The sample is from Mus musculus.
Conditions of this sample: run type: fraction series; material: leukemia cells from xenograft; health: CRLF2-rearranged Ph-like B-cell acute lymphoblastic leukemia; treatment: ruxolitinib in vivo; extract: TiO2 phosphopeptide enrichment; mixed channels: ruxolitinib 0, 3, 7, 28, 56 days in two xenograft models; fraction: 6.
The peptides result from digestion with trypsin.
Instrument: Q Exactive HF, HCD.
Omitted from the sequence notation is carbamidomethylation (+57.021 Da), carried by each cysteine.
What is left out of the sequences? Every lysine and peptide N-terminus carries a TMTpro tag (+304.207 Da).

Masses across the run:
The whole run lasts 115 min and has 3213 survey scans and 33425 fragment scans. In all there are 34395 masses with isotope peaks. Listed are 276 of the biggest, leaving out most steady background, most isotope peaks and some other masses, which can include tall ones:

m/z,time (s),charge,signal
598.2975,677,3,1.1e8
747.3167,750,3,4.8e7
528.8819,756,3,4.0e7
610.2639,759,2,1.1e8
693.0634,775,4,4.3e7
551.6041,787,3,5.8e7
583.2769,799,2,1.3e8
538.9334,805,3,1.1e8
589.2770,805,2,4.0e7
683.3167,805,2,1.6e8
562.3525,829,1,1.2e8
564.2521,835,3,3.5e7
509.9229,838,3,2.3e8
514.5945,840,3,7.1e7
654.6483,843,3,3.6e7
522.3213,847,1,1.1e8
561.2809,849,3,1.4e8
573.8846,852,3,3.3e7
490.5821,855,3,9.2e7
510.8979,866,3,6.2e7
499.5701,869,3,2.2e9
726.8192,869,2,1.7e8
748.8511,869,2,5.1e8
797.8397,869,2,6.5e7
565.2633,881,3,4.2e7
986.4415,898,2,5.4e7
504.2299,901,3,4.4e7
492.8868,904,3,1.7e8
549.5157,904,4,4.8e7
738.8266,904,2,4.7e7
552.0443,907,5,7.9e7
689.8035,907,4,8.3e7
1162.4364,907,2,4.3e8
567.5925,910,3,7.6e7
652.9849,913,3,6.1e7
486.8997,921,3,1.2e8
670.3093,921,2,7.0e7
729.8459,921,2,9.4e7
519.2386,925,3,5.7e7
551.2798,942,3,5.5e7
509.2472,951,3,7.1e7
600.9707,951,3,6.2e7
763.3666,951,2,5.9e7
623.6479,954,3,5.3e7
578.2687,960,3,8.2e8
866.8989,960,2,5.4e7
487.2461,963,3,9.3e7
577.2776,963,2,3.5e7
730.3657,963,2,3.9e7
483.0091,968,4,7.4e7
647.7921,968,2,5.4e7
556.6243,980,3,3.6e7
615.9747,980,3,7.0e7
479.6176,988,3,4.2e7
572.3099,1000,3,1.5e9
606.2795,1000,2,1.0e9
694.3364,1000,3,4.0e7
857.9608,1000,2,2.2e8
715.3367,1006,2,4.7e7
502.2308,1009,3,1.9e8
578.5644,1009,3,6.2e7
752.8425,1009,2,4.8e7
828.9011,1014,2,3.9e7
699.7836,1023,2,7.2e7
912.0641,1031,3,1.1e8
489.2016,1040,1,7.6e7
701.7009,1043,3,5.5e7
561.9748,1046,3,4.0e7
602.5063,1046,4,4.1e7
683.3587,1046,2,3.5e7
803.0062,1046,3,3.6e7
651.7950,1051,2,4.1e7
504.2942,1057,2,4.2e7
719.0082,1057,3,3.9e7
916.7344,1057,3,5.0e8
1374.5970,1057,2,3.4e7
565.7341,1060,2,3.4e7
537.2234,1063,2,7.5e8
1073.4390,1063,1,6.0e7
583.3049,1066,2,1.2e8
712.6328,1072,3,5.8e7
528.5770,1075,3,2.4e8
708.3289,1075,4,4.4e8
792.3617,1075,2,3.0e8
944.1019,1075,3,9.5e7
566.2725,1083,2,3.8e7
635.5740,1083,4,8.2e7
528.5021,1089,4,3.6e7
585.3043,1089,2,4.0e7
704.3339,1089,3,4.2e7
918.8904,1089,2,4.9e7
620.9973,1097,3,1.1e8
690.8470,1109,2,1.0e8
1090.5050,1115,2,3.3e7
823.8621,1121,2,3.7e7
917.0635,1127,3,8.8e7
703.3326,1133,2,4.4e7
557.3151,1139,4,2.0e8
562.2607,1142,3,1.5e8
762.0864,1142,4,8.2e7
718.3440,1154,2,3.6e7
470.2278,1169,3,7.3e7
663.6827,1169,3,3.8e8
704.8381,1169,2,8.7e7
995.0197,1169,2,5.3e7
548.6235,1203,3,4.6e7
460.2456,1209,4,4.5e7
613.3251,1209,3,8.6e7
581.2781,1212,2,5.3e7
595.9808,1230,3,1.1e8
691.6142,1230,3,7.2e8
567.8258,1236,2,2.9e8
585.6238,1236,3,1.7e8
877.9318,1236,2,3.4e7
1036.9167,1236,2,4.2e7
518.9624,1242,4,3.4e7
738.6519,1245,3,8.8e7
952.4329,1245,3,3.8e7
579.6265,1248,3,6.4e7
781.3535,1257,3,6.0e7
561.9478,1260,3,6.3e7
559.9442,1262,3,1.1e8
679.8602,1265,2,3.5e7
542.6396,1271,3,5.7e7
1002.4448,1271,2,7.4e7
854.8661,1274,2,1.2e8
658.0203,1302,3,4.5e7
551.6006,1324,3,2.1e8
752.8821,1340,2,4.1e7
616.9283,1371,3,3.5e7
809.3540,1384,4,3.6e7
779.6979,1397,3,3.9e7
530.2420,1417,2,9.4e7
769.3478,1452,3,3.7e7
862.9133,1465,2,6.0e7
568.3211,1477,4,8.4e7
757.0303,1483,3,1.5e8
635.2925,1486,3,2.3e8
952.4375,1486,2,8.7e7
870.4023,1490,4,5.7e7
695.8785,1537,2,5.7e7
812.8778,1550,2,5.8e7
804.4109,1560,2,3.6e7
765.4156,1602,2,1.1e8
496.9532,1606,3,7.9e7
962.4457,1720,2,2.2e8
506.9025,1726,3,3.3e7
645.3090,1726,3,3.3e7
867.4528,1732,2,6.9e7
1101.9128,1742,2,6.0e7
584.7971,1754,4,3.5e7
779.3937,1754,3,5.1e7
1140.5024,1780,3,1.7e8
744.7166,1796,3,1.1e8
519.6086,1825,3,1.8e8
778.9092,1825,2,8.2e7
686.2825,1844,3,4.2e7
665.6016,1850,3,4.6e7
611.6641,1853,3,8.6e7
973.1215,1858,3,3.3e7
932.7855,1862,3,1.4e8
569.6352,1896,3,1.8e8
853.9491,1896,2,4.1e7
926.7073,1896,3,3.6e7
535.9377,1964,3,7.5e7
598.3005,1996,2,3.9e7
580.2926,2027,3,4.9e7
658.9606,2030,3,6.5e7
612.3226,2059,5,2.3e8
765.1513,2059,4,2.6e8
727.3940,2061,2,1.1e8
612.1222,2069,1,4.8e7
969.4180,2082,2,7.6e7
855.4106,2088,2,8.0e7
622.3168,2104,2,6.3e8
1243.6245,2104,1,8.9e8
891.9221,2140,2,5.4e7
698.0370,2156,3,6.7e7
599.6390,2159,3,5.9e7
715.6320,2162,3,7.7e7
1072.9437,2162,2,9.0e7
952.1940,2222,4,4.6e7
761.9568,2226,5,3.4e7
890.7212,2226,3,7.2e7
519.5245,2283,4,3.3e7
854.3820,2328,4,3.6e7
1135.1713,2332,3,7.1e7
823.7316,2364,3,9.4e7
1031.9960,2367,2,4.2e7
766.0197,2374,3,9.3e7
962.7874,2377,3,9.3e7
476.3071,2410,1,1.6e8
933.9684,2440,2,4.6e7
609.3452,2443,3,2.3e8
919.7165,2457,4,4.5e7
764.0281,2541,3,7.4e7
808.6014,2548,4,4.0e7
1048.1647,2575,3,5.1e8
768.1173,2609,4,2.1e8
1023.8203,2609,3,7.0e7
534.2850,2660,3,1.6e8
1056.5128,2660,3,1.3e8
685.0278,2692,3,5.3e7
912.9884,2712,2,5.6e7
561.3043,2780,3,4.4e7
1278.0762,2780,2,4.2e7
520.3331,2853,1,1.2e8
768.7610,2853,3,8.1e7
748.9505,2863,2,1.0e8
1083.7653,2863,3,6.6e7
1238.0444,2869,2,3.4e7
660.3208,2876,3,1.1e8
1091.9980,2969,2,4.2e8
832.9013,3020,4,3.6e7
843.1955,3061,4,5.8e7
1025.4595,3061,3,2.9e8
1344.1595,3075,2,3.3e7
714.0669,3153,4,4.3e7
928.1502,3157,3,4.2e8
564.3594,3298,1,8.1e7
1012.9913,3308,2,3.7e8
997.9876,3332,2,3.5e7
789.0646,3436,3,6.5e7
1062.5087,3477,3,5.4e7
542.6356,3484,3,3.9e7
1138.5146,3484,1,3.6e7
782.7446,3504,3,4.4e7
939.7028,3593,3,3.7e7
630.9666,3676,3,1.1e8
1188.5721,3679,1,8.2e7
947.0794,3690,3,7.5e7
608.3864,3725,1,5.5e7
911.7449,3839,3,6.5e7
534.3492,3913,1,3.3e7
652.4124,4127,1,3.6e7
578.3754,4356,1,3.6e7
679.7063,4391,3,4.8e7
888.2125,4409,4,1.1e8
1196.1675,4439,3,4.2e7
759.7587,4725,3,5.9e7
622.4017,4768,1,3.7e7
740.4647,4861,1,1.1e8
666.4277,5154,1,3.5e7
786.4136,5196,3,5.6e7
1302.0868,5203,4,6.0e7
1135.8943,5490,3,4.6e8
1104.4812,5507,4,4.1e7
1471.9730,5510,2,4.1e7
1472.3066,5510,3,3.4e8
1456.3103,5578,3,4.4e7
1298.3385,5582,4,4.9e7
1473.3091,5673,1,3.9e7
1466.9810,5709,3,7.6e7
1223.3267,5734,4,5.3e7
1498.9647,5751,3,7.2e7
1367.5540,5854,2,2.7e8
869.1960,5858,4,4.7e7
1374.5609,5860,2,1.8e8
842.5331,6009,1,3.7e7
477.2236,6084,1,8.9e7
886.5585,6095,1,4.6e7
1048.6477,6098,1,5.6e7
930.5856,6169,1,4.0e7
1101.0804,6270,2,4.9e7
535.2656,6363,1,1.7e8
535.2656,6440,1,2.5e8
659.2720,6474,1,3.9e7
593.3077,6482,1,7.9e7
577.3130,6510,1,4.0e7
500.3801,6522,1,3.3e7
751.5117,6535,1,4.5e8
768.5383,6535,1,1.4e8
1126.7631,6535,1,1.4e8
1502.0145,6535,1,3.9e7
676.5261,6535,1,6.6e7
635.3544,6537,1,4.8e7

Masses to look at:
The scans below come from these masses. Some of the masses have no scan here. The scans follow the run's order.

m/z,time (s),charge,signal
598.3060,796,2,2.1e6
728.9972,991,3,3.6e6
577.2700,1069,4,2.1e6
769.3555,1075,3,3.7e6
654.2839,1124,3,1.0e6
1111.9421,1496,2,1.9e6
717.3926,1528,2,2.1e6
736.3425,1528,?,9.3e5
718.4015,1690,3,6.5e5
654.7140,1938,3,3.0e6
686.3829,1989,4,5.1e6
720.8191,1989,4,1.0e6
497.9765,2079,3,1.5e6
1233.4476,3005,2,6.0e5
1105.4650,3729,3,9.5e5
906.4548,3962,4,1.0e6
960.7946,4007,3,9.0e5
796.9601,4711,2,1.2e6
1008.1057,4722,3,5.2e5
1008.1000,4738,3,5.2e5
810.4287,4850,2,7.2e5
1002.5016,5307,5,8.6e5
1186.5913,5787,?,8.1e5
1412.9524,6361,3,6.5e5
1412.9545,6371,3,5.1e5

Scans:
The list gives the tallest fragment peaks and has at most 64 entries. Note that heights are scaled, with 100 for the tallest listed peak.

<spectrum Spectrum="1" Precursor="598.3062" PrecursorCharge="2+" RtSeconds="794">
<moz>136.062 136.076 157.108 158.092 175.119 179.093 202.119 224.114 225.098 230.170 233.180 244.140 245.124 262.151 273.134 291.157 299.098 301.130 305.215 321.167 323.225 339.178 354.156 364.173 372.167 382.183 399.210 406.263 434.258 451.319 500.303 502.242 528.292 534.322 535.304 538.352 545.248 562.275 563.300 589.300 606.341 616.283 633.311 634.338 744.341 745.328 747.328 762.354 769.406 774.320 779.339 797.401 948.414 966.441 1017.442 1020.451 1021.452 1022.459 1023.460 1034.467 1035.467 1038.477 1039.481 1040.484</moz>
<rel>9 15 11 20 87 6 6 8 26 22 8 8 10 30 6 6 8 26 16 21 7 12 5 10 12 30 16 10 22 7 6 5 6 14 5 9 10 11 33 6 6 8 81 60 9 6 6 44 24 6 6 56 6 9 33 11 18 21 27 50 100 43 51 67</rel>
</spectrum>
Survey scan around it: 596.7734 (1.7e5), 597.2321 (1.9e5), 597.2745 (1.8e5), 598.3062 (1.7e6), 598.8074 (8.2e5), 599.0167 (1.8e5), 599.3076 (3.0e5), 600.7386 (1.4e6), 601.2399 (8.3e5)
Interpretation: EEAYHSR
Assignment confidence: 0.99
Alternatives: none
Assigned peaks:
136.08 → imm Y
157.11 → y1-H2O
158.09 → y1-NH3
175.12 → y1
225.10 → int HS
244.14 → y2-H2O
245.12 → y2-NH3
262.15 → y2
273.13 → int YH-CO
301.13 → int YH
305.22 → cleaved tag
372.17 → int AYH
382.18 → y3-NH3
399.21 → y3
406.26 → a1
434.26 → b1
502.24 → b6-H2O++
535.30 → a2
545.25 → y4-NH3
562.28 → y4
563.30 → b2
589.30 → prec-H2O++
606.34 → a3
616.28 → y5-NH3
633.31 → y5
634.34 → b3
744.34 → y6-H2O
745.33 → y6-NH3
762.35 → y6
769.41 → a4
797.40 → b4

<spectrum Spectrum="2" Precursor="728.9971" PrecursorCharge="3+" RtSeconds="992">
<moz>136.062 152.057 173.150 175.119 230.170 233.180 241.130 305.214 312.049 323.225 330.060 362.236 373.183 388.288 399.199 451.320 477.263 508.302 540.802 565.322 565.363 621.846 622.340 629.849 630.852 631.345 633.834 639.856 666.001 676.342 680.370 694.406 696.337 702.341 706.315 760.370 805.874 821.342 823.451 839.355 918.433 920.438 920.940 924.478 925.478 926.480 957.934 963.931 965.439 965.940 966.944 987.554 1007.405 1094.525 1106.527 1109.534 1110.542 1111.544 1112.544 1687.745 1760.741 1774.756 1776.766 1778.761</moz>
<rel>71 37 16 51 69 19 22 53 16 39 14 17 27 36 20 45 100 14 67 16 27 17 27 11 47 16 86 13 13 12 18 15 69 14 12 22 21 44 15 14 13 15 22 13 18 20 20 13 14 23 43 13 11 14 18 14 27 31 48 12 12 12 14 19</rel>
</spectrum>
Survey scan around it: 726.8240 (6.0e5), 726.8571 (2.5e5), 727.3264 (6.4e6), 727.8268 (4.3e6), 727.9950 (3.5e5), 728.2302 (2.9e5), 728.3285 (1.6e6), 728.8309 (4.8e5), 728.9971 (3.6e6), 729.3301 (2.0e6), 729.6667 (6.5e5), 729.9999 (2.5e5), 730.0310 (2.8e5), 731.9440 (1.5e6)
Interpretation: GDCS(ph)DGETREENK
Assignment confidence: 0.99
Alternatives: none
Assigned peaks:
305.21 → cleaved tag
362.24 → b1
451.32 → y1
477.26 → b2
540.80 → y6++
565.36 → y2
633.83 → y8++
694.41 → y3
696.34 → prec-H3PO4+++
706.32 → b4-H3PO4
805.87 → y11-H3PO4++
821.34 → b5-H3PO4
823.45 → y4
1007.41 → b7-H3PO4

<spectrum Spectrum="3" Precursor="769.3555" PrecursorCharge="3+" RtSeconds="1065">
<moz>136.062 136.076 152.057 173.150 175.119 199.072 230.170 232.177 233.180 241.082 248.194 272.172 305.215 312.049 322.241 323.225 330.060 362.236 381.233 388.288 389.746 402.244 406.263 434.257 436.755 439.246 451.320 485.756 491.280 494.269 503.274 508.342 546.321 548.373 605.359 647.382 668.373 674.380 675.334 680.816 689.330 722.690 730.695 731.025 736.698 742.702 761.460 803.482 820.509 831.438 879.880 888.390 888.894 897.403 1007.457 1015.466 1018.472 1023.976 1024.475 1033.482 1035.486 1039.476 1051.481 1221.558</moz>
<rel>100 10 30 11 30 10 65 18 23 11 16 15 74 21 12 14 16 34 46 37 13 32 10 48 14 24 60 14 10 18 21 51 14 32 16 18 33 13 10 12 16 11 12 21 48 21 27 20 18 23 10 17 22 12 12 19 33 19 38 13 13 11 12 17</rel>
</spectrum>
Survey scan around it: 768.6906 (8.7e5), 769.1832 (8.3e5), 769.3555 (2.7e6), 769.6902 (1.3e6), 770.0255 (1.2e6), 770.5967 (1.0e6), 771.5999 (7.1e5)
Interpretation: EGRRS(ph)DTCEYCGK
Assignment confidence: 0.90
Alternatives: EGRRSDT(ph)CEYCGK [0.05]
Assigned peaks (top candidate):
136.08 → imm Y
305.22 → cleaved tag
402.24 → b4++
406.26 → a1
434.26 → b1
436.76 → b5-H3PO4++
451.32 → y1
491.28 → b2
494.27 → b6-H3PO4++
508.34 → y2
647.38 → b3
668.37 → y3
689.33 → b9-H3PO4++
736.70 → prec-H3PO4+++
803.48 → b4
831.44 → y4
1221.56 → y7

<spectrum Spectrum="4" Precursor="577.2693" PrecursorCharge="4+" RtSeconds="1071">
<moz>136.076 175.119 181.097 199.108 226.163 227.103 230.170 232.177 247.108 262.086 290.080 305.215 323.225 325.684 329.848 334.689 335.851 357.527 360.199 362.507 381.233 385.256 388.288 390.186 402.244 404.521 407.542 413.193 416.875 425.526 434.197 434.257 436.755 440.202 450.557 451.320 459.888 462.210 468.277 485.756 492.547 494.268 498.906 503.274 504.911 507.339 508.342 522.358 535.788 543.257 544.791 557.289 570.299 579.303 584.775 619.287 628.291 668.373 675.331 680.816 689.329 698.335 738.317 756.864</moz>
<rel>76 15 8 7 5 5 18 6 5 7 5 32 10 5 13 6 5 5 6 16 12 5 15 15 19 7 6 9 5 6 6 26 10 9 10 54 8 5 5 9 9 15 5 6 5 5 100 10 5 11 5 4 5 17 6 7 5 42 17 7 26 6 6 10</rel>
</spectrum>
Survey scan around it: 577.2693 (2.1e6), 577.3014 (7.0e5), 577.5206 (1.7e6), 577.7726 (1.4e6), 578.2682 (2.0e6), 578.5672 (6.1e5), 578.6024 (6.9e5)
The same neutral mass as scan 3, in a different charge state and at about the same time. Recurring here: that scan's b1, b4++, y1, y2 and y3.
Interpretation: EGRRS(ph)DTCEYCGK
Assignment confidence: 0.98
Alternatives: none
Assigned peaks:
136.08 → imm Y
226.16 → y1++
262.09 → int TC
290.08 → int CE
305.22 → cleaved tag
334.69 → y3++
362.51 → b6+++
402.24 → b4++
434.26 → b1
436.76 → b5-H3PO4++
451.32 → y1
492.55 → b9+++
494.27 → b6-H3PO4++
508.34 → y2
543.26 → b6++
544.79 → b7-H3PO4++
584.78 → b7-H2O++
668.37 → y3
689.33 → b9-H3PO4++
738.32 → b9++

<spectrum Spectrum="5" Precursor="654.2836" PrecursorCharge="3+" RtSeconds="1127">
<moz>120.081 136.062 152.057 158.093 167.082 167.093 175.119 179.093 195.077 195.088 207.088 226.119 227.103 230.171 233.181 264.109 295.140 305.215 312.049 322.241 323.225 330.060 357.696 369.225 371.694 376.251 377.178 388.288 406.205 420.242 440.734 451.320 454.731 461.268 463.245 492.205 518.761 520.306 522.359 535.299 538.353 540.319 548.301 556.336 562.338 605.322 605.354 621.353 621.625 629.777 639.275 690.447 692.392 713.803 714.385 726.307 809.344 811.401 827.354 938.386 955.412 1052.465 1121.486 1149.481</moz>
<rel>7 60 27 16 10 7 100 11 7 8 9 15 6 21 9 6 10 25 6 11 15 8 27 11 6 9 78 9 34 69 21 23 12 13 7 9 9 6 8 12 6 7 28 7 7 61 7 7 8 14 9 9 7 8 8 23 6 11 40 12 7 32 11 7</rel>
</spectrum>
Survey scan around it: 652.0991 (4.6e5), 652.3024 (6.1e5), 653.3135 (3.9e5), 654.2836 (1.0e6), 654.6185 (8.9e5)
Interpretation: DQGHS(ph)PQTSFDSDR
Assignment confidence: 0.99
Alternatives: none
Assigned peaks:
120.08 → imm F
158.09 → y1-NH3
167.09 → int GH-CO
175.12 → y1
195.09 → int GH
226.12 → int PQ
305.22 → cleaved tag
371.69 → b4++
377.18 → y3
406.21 → b5-H3PO4++
420.24 → b1
454.73 → b6-H3PO4++
492.21 → y4
518.76 → b7-H3PO4++
520.31 → a2
548.30 → b2
605.32 → b3
621.63 → prec-H3PO4+++
629.78 → y11-H3PO4++
639.28 → y5
726.31 → y6
809.34 → y7-H2O
811.40 → b5-H3PO4
827.35 → y7
938.39 → y8-NH3
955.41 → y8
1052.47 → y9
1121.49 → y10-H3PO4

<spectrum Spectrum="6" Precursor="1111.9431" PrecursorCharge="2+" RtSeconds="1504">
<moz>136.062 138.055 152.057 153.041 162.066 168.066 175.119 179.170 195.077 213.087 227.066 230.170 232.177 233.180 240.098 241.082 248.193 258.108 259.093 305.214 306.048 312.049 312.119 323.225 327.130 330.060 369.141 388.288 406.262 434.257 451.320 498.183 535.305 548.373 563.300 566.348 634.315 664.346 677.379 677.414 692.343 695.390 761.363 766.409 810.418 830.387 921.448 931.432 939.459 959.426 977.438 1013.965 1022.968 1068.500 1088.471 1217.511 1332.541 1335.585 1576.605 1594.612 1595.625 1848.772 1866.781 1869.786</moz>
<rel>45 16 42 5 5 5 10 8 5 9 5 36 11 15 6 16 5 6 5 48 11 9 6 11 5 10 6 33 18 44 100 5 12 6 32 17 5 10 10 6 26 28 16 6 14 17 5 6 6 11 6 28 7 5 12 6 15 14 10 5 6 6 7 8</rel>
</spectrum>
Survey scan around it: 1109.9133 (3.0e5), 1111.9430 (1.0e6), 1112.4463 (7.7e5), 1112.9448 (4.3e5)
Interpretation: EEES(ph)S(ph)EEEDEDK
Assignment confidence: 0.99
Alternatives: none
Assigned peaks:
305.21 → cleaved tag
406.26 → a1
434.26 → b1
451.32 → y1
535.31 → a2
563.30 → b2
566.35 → y2
664.35 → a3
677.38 → y3-H2O
692.34 → b3
695.39 → y3
761.36 → b4-H3PO4
810.42 → y4
921.45 → y5-H2O
939.46 → y5
1068.50 → y6

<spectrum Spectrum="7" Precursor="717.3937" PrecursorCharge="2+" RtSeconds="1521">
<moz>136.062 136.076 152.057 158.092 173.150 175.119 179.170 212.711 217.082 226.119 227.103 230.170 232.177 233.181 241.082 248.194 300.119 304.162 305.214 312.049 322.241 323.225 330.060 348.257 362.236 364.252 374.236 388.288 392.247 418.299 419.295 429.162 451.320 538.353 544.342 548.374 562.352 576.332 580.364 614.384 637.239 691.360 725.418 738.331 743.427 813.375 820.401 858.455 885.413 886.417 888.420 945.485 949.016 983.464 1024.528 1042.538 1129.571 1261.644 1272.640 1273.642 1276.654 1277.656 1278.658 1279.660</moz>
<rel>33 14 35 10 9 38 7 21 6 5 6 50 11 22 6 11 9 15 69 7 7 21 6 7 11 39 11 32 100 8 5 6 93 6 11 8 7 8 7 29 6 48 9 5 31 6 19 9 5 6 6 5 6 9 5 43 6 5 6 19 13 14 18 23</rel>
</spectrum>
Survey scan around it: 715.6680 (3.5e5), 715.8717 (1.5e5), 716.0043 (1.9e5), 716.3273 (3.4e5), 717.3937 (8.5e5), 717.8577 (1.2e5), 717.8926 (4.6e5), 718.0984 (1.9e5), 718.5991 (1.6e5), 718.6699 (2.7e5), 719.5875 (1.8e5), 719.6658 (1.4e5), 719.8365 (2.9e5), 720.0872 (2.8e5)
Interpretation: SPSDEYK
Assignment confidence: 0.99
Alternatives: none
Assigned peaks:
136.08 → imm Y
300.12 → int PSD
305.21 → cleaved tag
364.25 → a1
392.25 → b1
429.16 → int PSDE
451.32 → y1
576.33 → b3
614.38 → y2
691.36 → b4
725.42 → y3-H2O
743.43 → y3
820.40 → b5
858.46 → y4
945.49 → y5
983.46 → b6
1024.53 → y6-H2O
1042.54 → y6

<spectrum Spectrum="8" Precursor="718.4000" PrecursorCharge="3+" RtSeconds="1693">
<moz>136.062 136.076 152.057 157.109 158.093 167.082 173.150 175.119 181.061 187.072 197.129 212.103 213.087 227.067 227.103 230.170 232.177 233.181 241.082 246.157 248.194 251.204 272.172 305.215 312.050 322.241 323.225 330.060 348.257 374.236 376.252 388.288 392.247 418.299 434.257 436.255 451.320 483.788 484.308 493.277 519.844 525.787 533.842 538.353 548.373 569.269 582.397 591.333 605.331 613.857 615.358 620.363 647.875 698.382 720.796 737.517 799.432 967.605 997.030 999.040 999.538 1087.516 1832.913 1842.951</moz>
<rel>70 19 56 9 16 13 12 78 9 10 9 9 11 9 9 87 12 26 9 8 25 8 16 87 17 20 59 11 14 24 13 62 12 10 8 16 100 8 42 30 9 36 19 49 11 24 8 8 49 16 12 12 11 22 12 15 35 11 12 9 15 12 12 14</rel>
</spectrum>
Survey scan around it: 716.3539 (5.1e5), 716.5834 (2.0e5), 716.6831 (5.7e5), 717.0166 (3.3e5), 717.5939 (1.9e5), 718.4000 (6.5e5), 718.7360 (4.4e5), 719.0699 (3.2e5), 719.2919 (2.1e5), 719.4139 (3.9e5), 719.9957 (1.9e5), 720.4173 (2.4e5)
Interpretation: KTEVCQTCSK
Assignment confidence: 0.99
Alternatives: none
Assigned peaks:
305.22 → cleaved tag
451.32 → y1
484.31 → b3++
533.84 → b4++
538.35 → y2
613.86 → b5++
698.38 → y3
737.52 → b1
799.43 → y4
967.61 → b3
1087.52 → y6

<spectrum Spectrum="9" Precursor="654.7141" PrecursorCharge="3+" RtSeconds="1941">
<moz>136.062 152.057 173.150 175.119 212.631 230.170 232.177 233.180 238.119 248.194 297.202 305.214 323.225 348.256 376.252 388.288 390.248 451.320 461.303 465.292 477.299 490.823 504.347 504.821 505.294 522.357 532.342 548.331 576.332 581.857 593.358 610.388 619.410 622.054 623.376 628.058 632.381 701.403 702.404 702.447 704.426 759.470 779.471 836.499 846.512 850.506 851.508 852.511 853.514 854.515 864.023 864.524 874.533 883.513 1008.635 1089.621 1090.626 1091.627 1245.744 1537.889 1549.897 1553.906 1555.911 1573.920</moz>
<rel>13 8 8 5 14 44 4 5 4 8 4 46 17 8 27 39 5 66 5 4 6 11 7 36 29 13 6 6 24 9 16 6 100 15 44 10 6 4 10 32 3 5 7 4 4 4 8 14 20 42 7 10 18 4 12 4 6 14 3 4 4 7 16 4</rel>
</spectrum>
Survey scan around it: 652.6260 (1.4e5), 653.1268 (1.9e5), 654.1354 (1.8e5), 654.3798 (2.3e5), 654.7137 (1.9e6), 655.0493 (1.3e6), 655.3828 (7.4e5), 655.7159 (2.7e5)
Interpretation: AEAKPGT(ph)PAK
Assignment confidence: 0.99
Alternatives: none
Assigned peaks:
305.21 → cleaved tag
348.26 → a1
376.25 → b1
451.32 → y1
477.30 → a2
504.35 → y2-H2O
504.82 → b4++
505.29 → b2
522.36 → y2
548.33 → a3
576.33 → b3
581.86 → b6++
619.41 → y3
622.05 → prec-H3PO4+++
623.38 → b7-H3PO4++
702.45 → y4-H3PO4
759.47 → y5-H3PO4
1008.64 → b4
1245.74 → b7-H3PO4

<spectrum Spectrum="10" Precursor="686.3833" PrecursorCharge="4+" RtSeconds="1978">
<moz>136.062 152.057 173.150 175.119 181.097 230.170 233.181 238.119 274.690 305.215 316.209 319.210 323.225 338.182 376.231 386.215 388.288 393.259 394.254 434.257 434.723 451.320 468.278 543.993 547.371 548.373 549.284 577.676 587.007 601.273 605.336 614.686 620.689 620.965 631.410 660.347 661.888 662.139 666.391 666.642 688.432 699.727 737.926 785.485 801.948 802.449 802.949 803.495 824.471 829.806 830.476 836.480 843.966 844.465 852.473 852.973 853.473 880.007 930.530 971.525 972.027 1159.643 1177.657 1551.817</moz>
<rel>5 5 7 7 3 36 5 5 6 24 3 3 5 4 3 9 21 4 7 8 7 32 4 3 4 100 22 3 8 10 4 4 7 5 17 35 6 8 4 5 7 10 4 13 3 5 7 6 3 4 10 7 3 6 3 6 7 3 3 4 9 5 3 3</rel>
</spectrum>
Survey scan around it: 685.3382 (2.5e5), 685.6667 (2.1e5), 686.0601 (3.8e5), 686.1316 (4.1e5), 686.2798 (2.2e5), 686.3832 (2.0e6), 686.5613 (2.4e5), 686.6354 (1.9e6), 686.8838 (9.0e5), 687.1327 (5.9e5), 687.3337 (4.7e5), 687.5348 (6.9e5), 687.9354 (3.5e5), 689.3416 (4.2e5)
Interpretation: EDSKKEETPGT(ph)PK
Assignment confidence: 0.99
Alternatives: none
Assigned peaks:
274.69 → y2++
305.22 → cleaved tag
316.21 → y3-H3PO4++
434.26 → b1
451.32 → y1
543.99 → b6+++
548.37 → y2
549.28 → b2
587.01 → b7+++
620.69 → b8+++
631.41 → y3-H3PO4
661.89 → prec-H3PO4++++
662.14 → prec-H3PO4++++ M+1
688.43 → y4-H3PO4
785.49 → y5-H3PO4
880.01 → b7++
930.53 → b8++

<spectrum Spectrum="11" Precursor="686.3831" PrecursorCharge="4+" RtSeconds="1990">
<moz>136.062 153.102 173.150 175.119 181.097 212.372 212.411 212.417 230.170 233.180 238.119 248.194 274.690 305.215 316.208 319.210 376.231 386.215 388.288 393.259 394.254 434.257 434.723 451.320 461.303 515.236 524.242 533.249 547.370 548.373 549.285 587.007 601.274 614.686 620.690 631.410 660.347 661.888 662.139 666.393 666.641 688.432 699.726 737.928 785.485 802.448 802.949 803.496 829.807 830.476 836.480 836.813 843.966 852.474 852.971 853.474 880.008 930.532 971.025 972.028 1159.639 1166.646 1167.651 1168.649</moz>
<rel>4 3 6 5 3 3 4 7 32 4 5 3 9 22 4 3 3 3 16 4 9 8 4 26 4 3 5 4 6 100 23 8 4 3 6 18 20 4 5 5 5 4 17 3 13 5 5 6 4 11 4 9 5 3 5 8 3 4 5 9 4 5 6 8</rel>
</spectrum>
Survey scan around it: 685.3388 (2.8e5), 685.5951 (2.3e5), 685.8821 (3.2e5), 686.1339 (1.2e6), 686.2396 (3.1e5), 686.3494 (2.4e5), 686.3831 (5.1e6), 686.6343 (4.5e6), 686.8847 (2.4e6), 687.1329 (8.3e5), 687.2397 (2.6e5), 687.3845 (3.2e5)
The same precursor as scan 10 and at about the same time. Recurring here: scan 10's b2, b7++, b7+++, b8++, b8+++, y1, y2 and y2++.
Interpretation: EDSKKEETPGT(ph)PK
Assignment confidence: 0.99
Alternatives: none
Assigned peaks:
274.69 → y2++
305.22 → cleaved tag
316.21 → y3-H3PO4++
434.26 → b1
451.32 → y1
548.37 → y2
549.29 → b2
587.01 → b7+++
620.69 → b8+++
631.41 → y3-H3PO4
661.89 → prec-H3PO4++++
662.14 → prec-H3PO4++++ M+1
688.43 → y4-H3PO4
785.49 → y5-H3PO4
880.01 → b7++
930.53 → b8++

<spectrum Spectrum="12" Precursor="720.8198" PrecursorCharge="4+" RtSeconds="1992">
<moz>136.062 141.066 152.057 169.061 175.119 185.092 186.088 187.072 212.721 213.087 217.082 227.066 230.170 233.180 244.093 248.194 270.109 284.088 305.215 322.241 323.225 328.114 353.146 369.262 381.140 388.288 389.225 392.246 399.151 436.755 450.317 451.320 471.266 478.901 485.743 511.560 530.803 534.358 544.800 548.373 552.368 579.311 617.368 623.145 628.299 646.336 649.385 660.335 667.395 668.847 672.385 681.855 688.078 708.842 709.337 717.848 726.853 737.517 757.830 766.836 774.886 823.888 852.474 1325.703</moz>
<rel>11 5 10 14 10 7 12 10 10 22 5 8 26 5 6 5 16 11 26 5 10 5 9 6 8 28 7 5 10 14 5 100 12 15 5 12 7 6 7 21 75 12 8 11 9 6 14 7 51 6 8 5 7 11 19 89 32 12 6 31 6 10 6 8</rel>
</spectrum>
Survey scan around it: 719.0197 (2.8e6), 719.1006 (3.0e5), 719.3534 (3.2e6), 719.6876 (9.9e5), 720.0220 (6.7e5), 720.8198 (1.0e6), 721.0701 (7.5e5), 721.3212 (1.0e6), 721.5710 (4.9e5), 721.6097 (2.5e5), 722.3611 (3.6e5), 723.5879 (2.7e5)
Interpretation: RAS(ph)RDS(ph)FCADPDGEGQDTK
Assignment confidence: 0.90
Alternatives: none
Assigned peaks:
244.09 → int GEG
270.11 → int PDG
305.22 → cleaved tag
328.11 → int DPD
389.23 → y4-H2O++
399.15 → int ADPD
436.76 → b5-H3PO4++
451.32 → y1
485.74 → b5++
534.36 → y2-H2O
552.37 → y2
649.39 → y3-H2O
667.40 → y3
766.84 → b10-H3PO4++
852.47 → y5

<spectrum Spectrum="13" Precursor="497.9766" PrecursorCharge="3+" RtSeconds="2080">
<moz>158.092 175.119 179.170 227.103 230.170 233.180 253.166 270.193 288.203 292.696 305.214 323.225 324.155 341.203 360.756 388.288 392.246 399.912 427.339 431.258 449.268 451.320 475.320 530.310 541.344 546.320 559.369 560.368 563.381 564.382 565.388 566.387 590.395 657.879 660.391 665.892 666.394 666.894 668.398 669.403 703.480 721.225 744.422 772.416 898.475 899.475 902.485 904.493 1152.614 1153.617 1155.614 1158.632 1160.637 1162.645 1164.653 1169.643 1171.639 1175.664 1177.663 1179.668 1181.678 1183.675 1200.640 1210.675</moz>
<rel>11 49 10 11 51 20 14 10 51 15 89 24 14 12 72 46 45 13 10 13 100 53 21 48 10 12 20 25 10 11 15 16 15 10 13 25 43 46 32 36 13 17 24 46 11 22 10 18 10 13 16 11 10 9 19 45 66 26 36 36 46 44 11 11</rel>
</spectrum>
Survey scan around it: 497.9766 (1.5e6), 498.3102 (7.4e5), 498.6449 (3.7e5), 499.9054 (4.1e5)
Interpretation: SGPPELRK
Assignment confidence: 0.98
Alternatives: none
Assigned peaks:
305.21 → cleaved tag
324.16 → int PPE
360.76 → y3++
392.25 → b1
431.26 → b2-H2O
449.27 → b2
451.32 → y1
546.32 → b3
590.40 → y2-NH3
703.48 → y3-NH3
744.42 → a5
772.42 → b5

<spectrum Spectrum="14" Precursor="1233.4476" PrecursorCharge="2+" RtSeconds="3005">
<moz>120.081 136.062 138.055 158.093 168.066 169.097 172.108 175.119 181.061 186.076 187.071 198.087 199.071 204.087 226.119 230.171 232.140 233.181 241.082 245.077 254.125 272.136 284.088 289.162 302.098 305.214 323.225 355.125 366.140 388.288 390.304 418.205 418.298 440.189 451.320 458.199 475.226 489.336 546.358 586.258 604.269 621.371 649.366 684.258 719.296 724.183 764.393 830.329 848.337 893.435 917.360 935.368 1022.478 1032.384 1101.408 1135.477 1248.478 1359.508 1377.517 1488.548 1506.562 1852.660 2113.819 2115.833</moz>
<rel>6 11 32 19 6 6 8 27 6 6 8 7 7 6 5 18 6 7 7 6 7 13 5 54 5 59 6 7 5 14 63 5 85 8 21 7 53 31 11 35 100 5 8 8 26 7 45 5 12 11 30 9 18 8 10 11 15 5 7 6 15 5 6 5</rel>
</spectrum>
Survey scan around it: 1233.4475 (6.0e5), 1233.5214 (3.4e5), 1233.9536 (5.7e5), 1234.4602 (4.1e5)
Interpretation: IACDEEFS(ph)DS(ph)EDEGEGGR
Assignment confidence: 0.90
Alternatives: none
Assigned peaks:
120.08 → imm F
158.09 → y1-NH3
175.12 → y1
187.07 → int EG
232.14 → y2
245.08 → int DE
272.14 → y3-NH3
284.09 → int DEG-H2O
289.16 → y3
302.10 → int DEG
305.21 → cleaved tag
390.30 → a1
418.21 → y4
418.30 → b1
458.20 → y5-NH3
475.23 → y5
489.34 → b2
586.26 → y6-H2O
604.27 → y6
621.37 → a3
649.37 → b3
719.30 → y7
764.39 → b4
830.33 → y8-H2O
848.34 → y8
893.44 → b5
917.36 → y9-H3PO4
1022.48 → b6
1032.38 → y10-H3PO4

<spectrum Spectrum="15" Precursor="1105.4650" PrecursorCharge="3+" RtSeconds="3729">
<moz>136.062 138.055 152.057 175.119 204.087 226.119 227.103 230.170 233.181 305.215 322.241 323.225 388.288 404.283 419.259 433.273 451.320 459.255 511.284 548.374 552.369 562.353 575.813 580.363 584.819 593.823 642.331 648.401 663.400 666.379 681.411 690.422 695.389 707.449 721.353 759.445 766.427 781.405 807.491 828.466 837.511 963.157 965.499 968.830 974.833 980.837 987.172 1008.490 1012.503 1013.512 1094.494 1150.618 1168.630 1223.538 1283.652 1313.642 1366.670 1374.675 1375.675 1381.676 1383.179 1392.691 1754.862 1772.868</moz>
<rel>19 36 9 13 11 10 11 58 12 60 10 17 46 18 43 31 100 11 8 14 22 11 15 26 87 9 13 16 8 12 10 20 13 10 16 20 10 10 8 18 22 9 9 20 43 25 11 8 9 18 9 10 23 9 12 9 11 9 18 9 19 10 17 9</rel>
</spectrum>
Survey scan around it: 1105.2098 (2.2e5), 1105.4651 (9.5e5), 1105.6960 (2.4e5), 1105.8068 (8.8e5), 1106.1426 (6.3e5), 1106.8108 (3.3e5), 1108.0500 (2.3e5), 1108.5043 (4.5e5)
Interpretation: QTRS(ph)S(ph)GS(ph)ETEQVVDFS(ph)DRETK
Assignment confidence: 0.35
Alternatives: QTRS(ph)S(ph)GSET(ph)EQVVDFS(ph)DRETK [0.20]; QTRS(ph)SGS(ph)ET(ph)EQVVDFS(ph)DRETK [0.20]; QTRSS(ph)GS(ph)ET(ph)EQVVDFS(ph)DRETK [0.05]
Assigned peaks (top candidate):
305.22 → cleaved tag
419.26 → y4++
433.27 → b1
451.32 → y1
511.28 → y6-H3PO4++
552.37 → y2
584.82 → y7-H3PO4++
642.33 → y8-H3PO4++
663.40 → y3-H2O
681.41 → y3
690.42 → b3
759.45 → b4-H3PO4
837.51 → y4
1168.63 → y7-H3PO4
1283.65 → y8-H3PO4

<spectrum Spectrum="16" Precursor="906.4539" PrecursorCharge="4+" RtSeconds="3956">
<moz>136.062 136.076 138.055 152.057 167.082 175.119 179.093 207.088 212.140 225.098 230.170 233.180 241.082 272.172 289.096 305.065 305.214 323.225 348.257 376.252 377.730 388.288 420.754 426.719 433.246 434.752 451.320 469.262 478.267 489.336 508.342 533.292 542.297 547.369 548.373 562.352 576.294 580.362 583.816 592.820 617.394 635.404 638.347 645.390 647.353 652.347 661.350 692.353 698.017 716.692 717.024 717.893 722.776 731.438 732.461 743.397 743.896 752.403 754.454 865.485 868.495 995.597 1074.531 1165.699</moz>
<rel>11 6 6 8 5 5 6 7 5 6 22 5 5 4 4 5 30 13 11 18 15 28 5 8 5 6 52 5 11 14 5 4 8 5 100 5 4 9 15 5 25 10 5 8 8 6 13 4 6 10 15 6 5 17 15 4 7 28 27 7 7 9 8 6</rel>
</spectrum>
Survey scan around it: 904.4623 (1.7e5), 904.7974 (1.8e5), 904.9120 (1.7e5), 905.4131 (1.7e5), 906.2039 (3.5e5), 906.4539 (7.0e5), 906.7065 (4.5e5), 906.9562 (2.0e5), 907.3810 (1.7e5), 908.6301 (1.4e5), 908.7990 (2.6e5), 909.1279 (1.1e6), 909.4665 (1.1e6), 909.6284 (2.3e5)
Interpretation: AIQNHSQTHLS(ph)PTTCQGIAVLQHS(ph)PK picked at isotope +1
Assignment confidence: 0.85
Alternatives: AIQNHS(ph)QTHLSPTTCQGIAVLQHS(ph)PK picked at isotope +1 [0.05]
Assigned peaks (top candidate):
207.09 → int HS-H2O
225.10 → int HS
289.10 → int CQ
305.07 → int HS(ph)
305.21 → cleaved tag
348.26 → a1
376.25 → b1
377.73 → y4-H3PO4++
426.72 → y4++
434.75 → b5++
451.32 → y1
469.26 → b6-H2O++
478.27 → b6++
489.34 → b2
533.29 → b7-H2O++
542.30 → b7++
548.37 → y2
583.82 → b8-H2O++
592.82 → b8++
617.39 → b3
652.35 → b9-H2O++
661.35 → b9++
717.89 → b10++
731.44 → b4
752.40 → b11-H3PO4++
754.45 → y4-H3PO4
868.50 → b5
995.60 → y6-H3PO4
1074.53 → b17-H3PO4++
1165.70 → y8-H3PO4

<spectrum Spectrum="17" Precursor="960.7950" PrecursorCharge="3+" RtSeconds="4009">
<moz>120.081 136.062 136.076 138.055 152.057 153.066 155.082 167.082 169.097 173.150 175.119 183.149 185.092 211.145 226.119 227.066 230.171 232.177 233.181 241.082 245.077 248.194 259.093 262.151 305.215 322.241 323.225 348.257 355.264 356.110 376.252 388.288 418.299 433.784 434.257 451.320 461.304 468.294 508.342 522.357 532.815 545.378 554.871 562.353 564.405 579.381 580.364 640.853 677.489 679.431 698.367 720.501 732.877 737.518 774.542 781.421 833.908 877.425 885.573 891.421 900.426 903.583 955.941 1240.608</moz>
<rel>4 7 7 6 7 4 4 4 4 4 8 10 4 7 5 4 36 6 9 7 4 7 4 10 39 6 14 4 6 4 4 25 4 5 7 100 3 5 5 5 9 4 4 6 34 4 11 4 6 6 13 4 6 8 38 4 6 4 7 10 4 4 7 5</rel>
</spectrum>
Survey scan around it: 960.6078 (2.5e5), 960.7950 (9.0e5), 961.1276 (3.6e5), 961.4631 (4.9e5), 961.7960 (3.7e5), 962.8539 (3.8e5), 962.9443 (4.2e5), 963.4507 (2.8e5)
Interpretation: KES(ph)ESEDSS(ph)DDEPLIK
Assignment confidence: 0.55
Alternatives: KES(ph)ESEDS(ph)SDDEPLIK [0.40]
Assigned peaks (top candidate):
305.22 → cleaved tag
433.78 → b2++
451.32 → y1
468.29 → b3-H3PO4++
532.82 → b4-H3PO4++
564.41 → y2
640.85 → b6-H3PO4++
677.49 → y3
698.37 → b7-H3PO4++
737.52 → b1
774.54 → y4
885.57 → y5-H2O
903.58 → y5

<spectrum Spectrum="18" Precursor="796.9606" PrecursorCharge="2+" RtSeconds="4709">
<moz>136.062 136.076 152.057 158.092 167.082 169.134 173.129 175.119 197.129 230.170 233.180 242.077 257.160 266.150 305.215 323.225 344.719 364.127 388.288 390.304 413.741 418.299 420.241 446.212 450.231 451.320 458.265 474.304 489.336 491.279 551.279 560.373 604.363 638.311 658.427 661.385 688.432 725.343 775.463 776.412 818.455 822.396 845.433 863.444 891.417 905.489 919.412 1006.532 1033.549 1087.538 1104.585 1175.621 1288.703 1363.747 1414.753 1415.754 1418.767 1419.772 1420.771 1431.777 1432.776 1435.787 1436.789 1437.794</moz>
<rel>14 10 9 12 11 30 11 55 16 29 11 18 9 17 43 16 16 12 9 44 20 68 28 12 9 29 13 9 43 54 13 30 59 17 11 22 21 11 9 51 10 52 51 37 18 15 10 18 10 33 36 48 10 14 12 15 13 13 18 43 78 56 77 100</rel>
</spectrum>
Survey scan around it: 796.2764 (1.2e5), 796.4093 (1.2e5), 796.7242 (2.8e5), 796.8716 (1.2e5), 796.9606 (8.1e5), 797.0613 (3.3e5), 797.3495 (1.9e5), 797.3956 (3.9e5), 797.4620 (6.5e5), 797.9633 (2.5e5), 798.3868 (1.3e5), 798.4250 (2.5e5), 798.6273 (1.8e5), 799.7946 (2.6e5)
Interpretation: LAAQSCALSLVR
Assignment confidence: 0.99
Alternatives: none
Assigned peaks:
158.09 → y1-NH3
175.12 → y1
257.16 → y2-NH3
305.22 → cleaved tag
390.30 → a1
418.30 → b1
474.30 → y4
489.34 → b2
560.37 → b3
658.43 → y6
688.43 → b4
775.46 → b5
818.46 → y7
905.49 → y8
1006.53 → b7
1033.55 → y9
1104.59 → y10
1175.62 → y11

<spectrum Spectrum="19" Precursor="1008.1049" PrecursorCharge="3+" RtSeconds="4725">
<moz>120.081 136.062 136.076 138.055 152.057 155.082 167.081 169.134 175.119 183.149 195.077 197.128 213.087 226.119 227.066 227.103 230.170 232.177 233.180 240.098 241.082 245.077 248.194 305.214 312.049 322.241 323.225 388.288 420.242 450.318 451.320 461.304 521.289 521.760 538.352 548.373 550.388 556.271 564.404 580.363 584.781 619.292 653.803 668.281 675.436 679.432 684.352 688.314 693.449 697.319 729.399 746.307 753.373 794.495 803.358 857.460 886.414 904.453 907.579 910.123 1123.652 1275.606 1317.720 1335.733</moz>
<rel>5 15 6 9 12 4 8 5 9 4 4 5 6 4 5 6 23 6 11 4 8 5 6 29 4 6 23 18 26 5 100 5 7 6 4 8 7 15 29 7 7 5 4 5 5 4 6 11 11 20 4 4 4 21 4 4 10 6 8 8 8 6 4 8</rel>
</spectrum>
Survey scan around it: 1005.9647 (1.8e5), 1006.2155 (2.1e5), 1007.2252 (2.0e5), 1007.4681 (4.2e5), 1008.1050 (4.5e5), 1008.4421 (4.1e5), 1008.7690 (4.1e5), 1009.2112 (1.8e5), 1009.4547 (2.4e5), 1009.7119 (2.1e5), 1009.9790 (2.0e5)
Interpretation: DTYSDRS(ph)GS(ph)SS(ph)PDSEITELK
Assignment confidence: 0.80
Alternatives: DTYSDRS(ph)GS(ph)S(ph)SPDSEITELK [0.10]; DTYSDRS(ph)GSS(ph)S(ph)PDSEITELK [0.05]
Assigned peaks (top candidate):
136.08 → imm Y
213.09 → int PD
305.21 → cleaved tag
420.24 → b1
451.32 → y1
521.29 → b2
521.76 → b6++
556.27 → b7-H3PO4++
564.40 → y2
584.78 → b8-H3PO4++
668.28 → b9-H3PO4++
675.44 → y3-H2O
684.35 → b3
693.45 → y3
753.37 → b4-H2O
794.50 → y4
886.41 → b5
907.58 → y5
1123.65 → y7
1317.72 → y9-H2O
1335.73 → y9

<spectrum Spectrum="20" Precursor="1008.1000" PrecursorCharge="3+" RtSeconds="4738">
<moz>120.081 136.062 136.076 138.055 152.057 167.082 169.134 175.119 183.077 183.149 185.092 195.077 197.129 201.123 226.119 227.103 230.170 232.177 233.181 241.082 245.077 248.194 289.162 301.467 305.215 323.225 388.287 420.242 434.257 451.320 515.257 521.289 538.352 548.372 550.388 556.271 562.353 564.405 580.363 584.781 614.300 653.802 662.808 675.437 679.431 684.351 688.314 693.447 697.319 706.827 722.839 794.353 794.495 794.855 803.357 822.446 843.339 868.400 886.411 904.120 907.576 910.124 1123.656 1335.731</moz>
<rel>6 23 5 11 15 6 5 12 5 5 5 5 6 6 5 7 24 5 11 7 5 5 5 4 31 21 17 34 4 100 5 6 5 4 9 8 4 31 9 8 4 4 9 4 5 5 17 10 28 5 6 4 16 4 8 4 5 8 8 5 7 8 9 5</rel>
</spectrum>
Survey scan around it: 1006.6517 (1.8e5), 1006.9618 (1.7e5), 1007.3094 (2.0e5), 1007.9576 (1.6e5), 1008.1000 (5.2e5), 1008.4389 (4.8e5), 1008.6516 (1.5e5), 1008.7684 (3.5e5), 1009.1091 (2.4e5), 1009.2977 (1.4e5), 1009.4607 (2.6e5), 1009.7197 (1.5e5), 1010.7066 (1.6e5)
Interpretation: DTYSDRS(ph)GSS(ph)S(ph)PDSEITELK
Assignment confidence: 0.45
Alternatives: DTYSDRS(ph)GS(ph)SS(ph)PDSEITELK [0.35]; DTYSDRS(ph)GS(ph)S(ph)SPDSEITELK [0.05]
Assigned peaks (top candidate):
136.08 → imm Y
305.22 → cleaved tag
420.24 → b1
451.32 → y1
521.29 → b2
556.27 → b7-H3PO4++
564.41 → y2
584.78 → b8-H3PO4++
675.44 → y3-H2O
684.35 → b3
693.45 → y3
794.50 → y4
868.40 → b5-H2O
886.41 → b5
907.58 → y5
1123.66 → y7
1335.73 → y9

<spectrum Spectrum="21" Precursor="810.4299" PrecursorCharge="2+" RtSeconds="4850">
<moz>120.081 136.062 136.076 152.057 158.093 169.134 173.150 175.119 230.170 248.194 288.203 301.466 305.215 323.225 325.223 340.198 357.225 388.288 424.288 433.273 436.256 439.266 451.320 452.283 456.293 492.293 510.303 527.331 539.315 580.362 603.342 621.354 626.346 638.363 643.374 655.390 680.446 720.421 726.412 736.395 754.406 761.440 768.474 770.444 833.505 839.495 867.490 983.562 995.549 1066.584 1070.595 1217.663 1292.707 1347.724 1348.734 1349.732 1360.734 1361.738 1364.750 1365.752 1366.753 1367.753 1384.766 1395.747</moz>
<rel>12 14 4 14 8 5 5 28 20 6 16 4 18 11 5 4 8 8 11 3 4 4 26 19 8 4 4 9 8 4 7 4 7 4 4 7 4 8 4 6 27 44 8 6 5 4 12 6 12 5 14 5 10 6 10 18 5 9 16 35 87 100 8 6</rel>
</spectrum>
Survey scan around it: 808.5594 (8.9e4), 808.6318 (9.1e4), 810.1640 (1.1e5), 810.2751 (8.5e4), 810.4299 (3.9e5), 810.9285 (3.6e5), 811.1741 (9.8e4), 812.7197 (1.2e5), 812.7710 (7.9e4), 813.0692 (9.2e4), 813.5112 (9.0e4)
Interpretation: FSSQLQAVS(ph)LR
Assignment confidence: 0.99
Alternatives: none
Assigned peaks:
120.08 → imm F
158.09 → y1-NH3
175.12 → y1
288.20 → y2
305.22 → cleaved tag
357.23 → y3-H3PO4
424.29 → a1
452.28 → b1
456.29 → y4-H3PO4
527.33 → y5-H3PO4
539.32 → b2
626.35 → b3
655.39 → y6-H3PO4
726.41 → a4
736.40 → b4-H2O
754.41 → b4
761.44 → prec-H3PO4++
768.47 → y7-H3PO4
839.50 → a5
867.49 → b5
983.56 → y9-H3PO4
995.55 → b6
1066.58 → b7
1070.60 → y10-H3PO4

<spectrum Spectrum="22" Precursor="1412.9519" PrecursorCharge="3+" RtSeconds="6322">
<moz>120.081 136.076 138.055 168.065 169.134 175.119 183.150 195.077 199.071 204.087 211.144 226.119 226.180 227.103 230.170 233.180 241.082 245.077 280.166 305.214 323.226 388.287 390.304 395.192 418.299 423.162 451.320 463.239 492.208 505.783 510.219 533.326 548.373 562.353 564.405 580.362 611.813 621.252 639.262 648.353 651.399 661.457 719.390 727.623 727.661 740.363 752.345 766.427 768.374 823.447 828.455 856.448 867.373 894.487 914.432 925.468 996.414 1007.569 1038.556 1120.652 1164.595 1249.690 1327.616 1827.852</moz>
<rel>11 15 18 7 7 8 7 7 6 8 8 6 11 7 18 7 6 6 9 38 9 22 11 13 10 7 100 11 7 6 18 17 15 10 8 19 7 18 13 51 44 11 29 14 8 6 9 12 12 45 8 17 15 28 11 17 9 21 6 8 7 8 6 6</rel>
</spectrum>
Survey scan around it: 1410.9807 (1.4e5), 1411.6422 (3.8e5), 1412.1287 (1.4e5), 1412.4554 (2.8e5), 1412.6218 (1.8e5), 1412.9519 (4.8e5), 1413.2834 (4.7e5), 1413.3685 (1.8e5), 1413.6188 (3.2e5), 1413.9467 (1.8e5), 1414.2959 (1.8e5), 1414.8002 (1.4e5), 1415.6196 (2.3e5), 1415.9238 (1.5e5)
Interpretation: LDDAHS(ph)LGSGAGEGY(ph)EPIS(ph)DDELDEILAGDAEK
Assignment confidence: 0.35
Alternatives: LDDAHS(ph)LGS(ph)GAGEGYEPIS(ph)DDELDEILAGDAEK [0.35]; LDDAHS(ph)LGS(ph)GAGEGY(ph)EPISDDELDEILAGDAEK [0.25]
Assigned peaks (top candidate):
136.08 → imm Y
183.15 → int PI-CO
211.14 → int PI
227.10 → int EP
245.08 → int DE
305.21 → cleaved tag
390.30 → a1
418.30 → b1
451.32 → y1
463.24 → b6-H3PO4++
533.33 → b2
562.35 → y2-H2O
580.36 → y2
648.35 → b3
651.40 → y3
719.39 → b4
766.43 → y4
823.45 → y5
828.46 → a5
856.45 → b5
894.49 → y6
925.47 → b6-H3PO4
1007.57 → y7
1038.56 → b7-H3PO4
1120.65 → y8
1249.69 → y9

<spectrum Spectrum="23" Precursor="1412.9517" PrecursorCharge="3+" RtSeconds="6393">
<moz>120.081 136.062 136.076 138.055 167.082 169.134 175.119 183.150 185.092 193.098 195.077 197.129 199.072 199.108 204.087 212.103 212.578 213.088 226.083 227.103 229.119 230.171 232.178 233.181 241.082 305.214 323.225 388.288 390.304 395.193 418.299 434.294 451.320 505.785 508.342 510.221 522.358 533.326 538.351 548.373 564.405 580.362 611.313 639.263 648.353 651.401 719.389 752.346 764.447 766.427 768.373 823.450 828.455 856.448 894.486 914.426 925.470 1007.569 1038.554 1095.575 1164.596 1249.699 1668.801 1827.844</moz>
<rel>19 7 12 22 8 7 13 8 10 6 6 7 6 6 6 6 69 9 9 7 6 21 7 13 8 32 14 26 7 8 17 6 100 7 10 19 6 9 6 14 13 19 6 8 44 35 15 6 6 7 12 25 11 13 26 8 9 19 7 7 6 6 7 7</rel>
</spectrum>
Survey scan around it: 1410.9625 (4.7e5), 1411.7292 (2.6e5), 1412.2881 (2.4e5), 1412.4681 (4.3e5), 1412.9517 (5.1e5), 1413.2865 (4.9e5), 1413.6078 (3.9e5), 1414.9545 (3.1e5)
Interpretation: LDDAHS(ph)LGS(ph)GAGEGYEPIS(ph)DDELDEILAGDAEK
Assignment confidence: 0.35
Alternatives: LDDAHS(ph)LGSGAGEGY(ph)EPIS(ph)DDELDEILAGDAEK [0.30]; LDDAHS(ph)LGS(ph)GAGEGY(ph)EPISDDELDEILAGDAEK [0.25]; LDDAHSLGS(ph)GAGEGY(ph)EPIS(ph)DDELDEILAGDAEK [0.05]
Assigned peaks (top candidate):
136.08 → imm Y
199.11 → int EP-CO
227.10 → int EP
229.12 → int LD
305.21 → cleaved tag
390.30 → a1
418.30 → b1
434.29 → y1-NH3
451.32 → y1
533.33 → b2
580.36 → y2
648.35 → b3
651.40 → y3
719.39 → b4
766.43 → y4
823.45 → y5
828.46 → a5
856.45 → b5
894.49 → y6
925.47 → b6-H3PO4
1007.57 → y7
1038.55 → b7-H3PO4
1095.58 → b8-H3PO4
1249.70 → y9

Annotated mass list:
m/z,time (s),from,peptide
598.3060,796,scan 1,EEAYHSR
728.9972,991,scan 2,GDCS(ph)DGETREENK
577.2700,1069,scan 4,EGRRS(ph)DTCEYCGK
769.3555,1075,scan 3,EGRRS(ph)DTCEYCGK (site uncertain)
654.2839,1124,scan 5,DQGHS(ph)PQTSFDSDR
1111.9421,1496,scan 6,EEES(ph)S(ph)EEEDEDK
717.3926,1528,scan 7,SPSDEYK
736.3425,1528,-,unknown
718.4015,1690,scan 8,KTEVCQTCSK
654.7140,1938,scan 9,AEAKPGT(ph)PAK
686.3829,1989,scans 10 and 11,EDSKKEETPGT(ph)PK
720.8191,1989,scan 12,RAS(ph)RDS(ph)FCADPDGEGQDTK
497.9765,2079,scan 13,SGPPELRK
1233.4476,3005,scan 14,IACDEEFS(ph)DS(ph)EDEGEGGR
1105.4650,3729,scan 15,QTRS(ph)S(ph)GS(ph)ETEQVVDFS(ph)DRETK (site uncertain)
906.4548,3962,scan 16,AIQNHSQTHLS(ph)PTTCQGIAVLQHS(ph)PK picked at isotope +1 (site uncertain)
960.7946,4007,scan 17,KES(ph)ESEDSS(ph)DDEPLIK (site uncertain)
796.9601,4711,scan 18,LAAQSCALSLVR
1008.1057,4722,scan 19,DTYSDRS(ph)GS(ph)SS(ph)PDSEITELK (site uncertain)
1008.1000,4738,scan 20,DTYSDRS(ph)GSS(ph)S(ph)PDSEITELK (site uncertain)
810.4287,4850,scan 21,FSSQLQAVS(ph)LR
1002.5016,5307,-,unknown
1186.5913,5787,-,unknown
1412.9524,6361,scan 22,LDDAHS(ph)LGSGAGEGY(ph)EPIS(ph)DDELDEILAGDAEK (site uncertain)
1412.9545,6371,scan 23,LDDAHS(ph)LGS(ph)GAGEGYEPIS(ph)DDELDEILAGDAEK (site uncertain)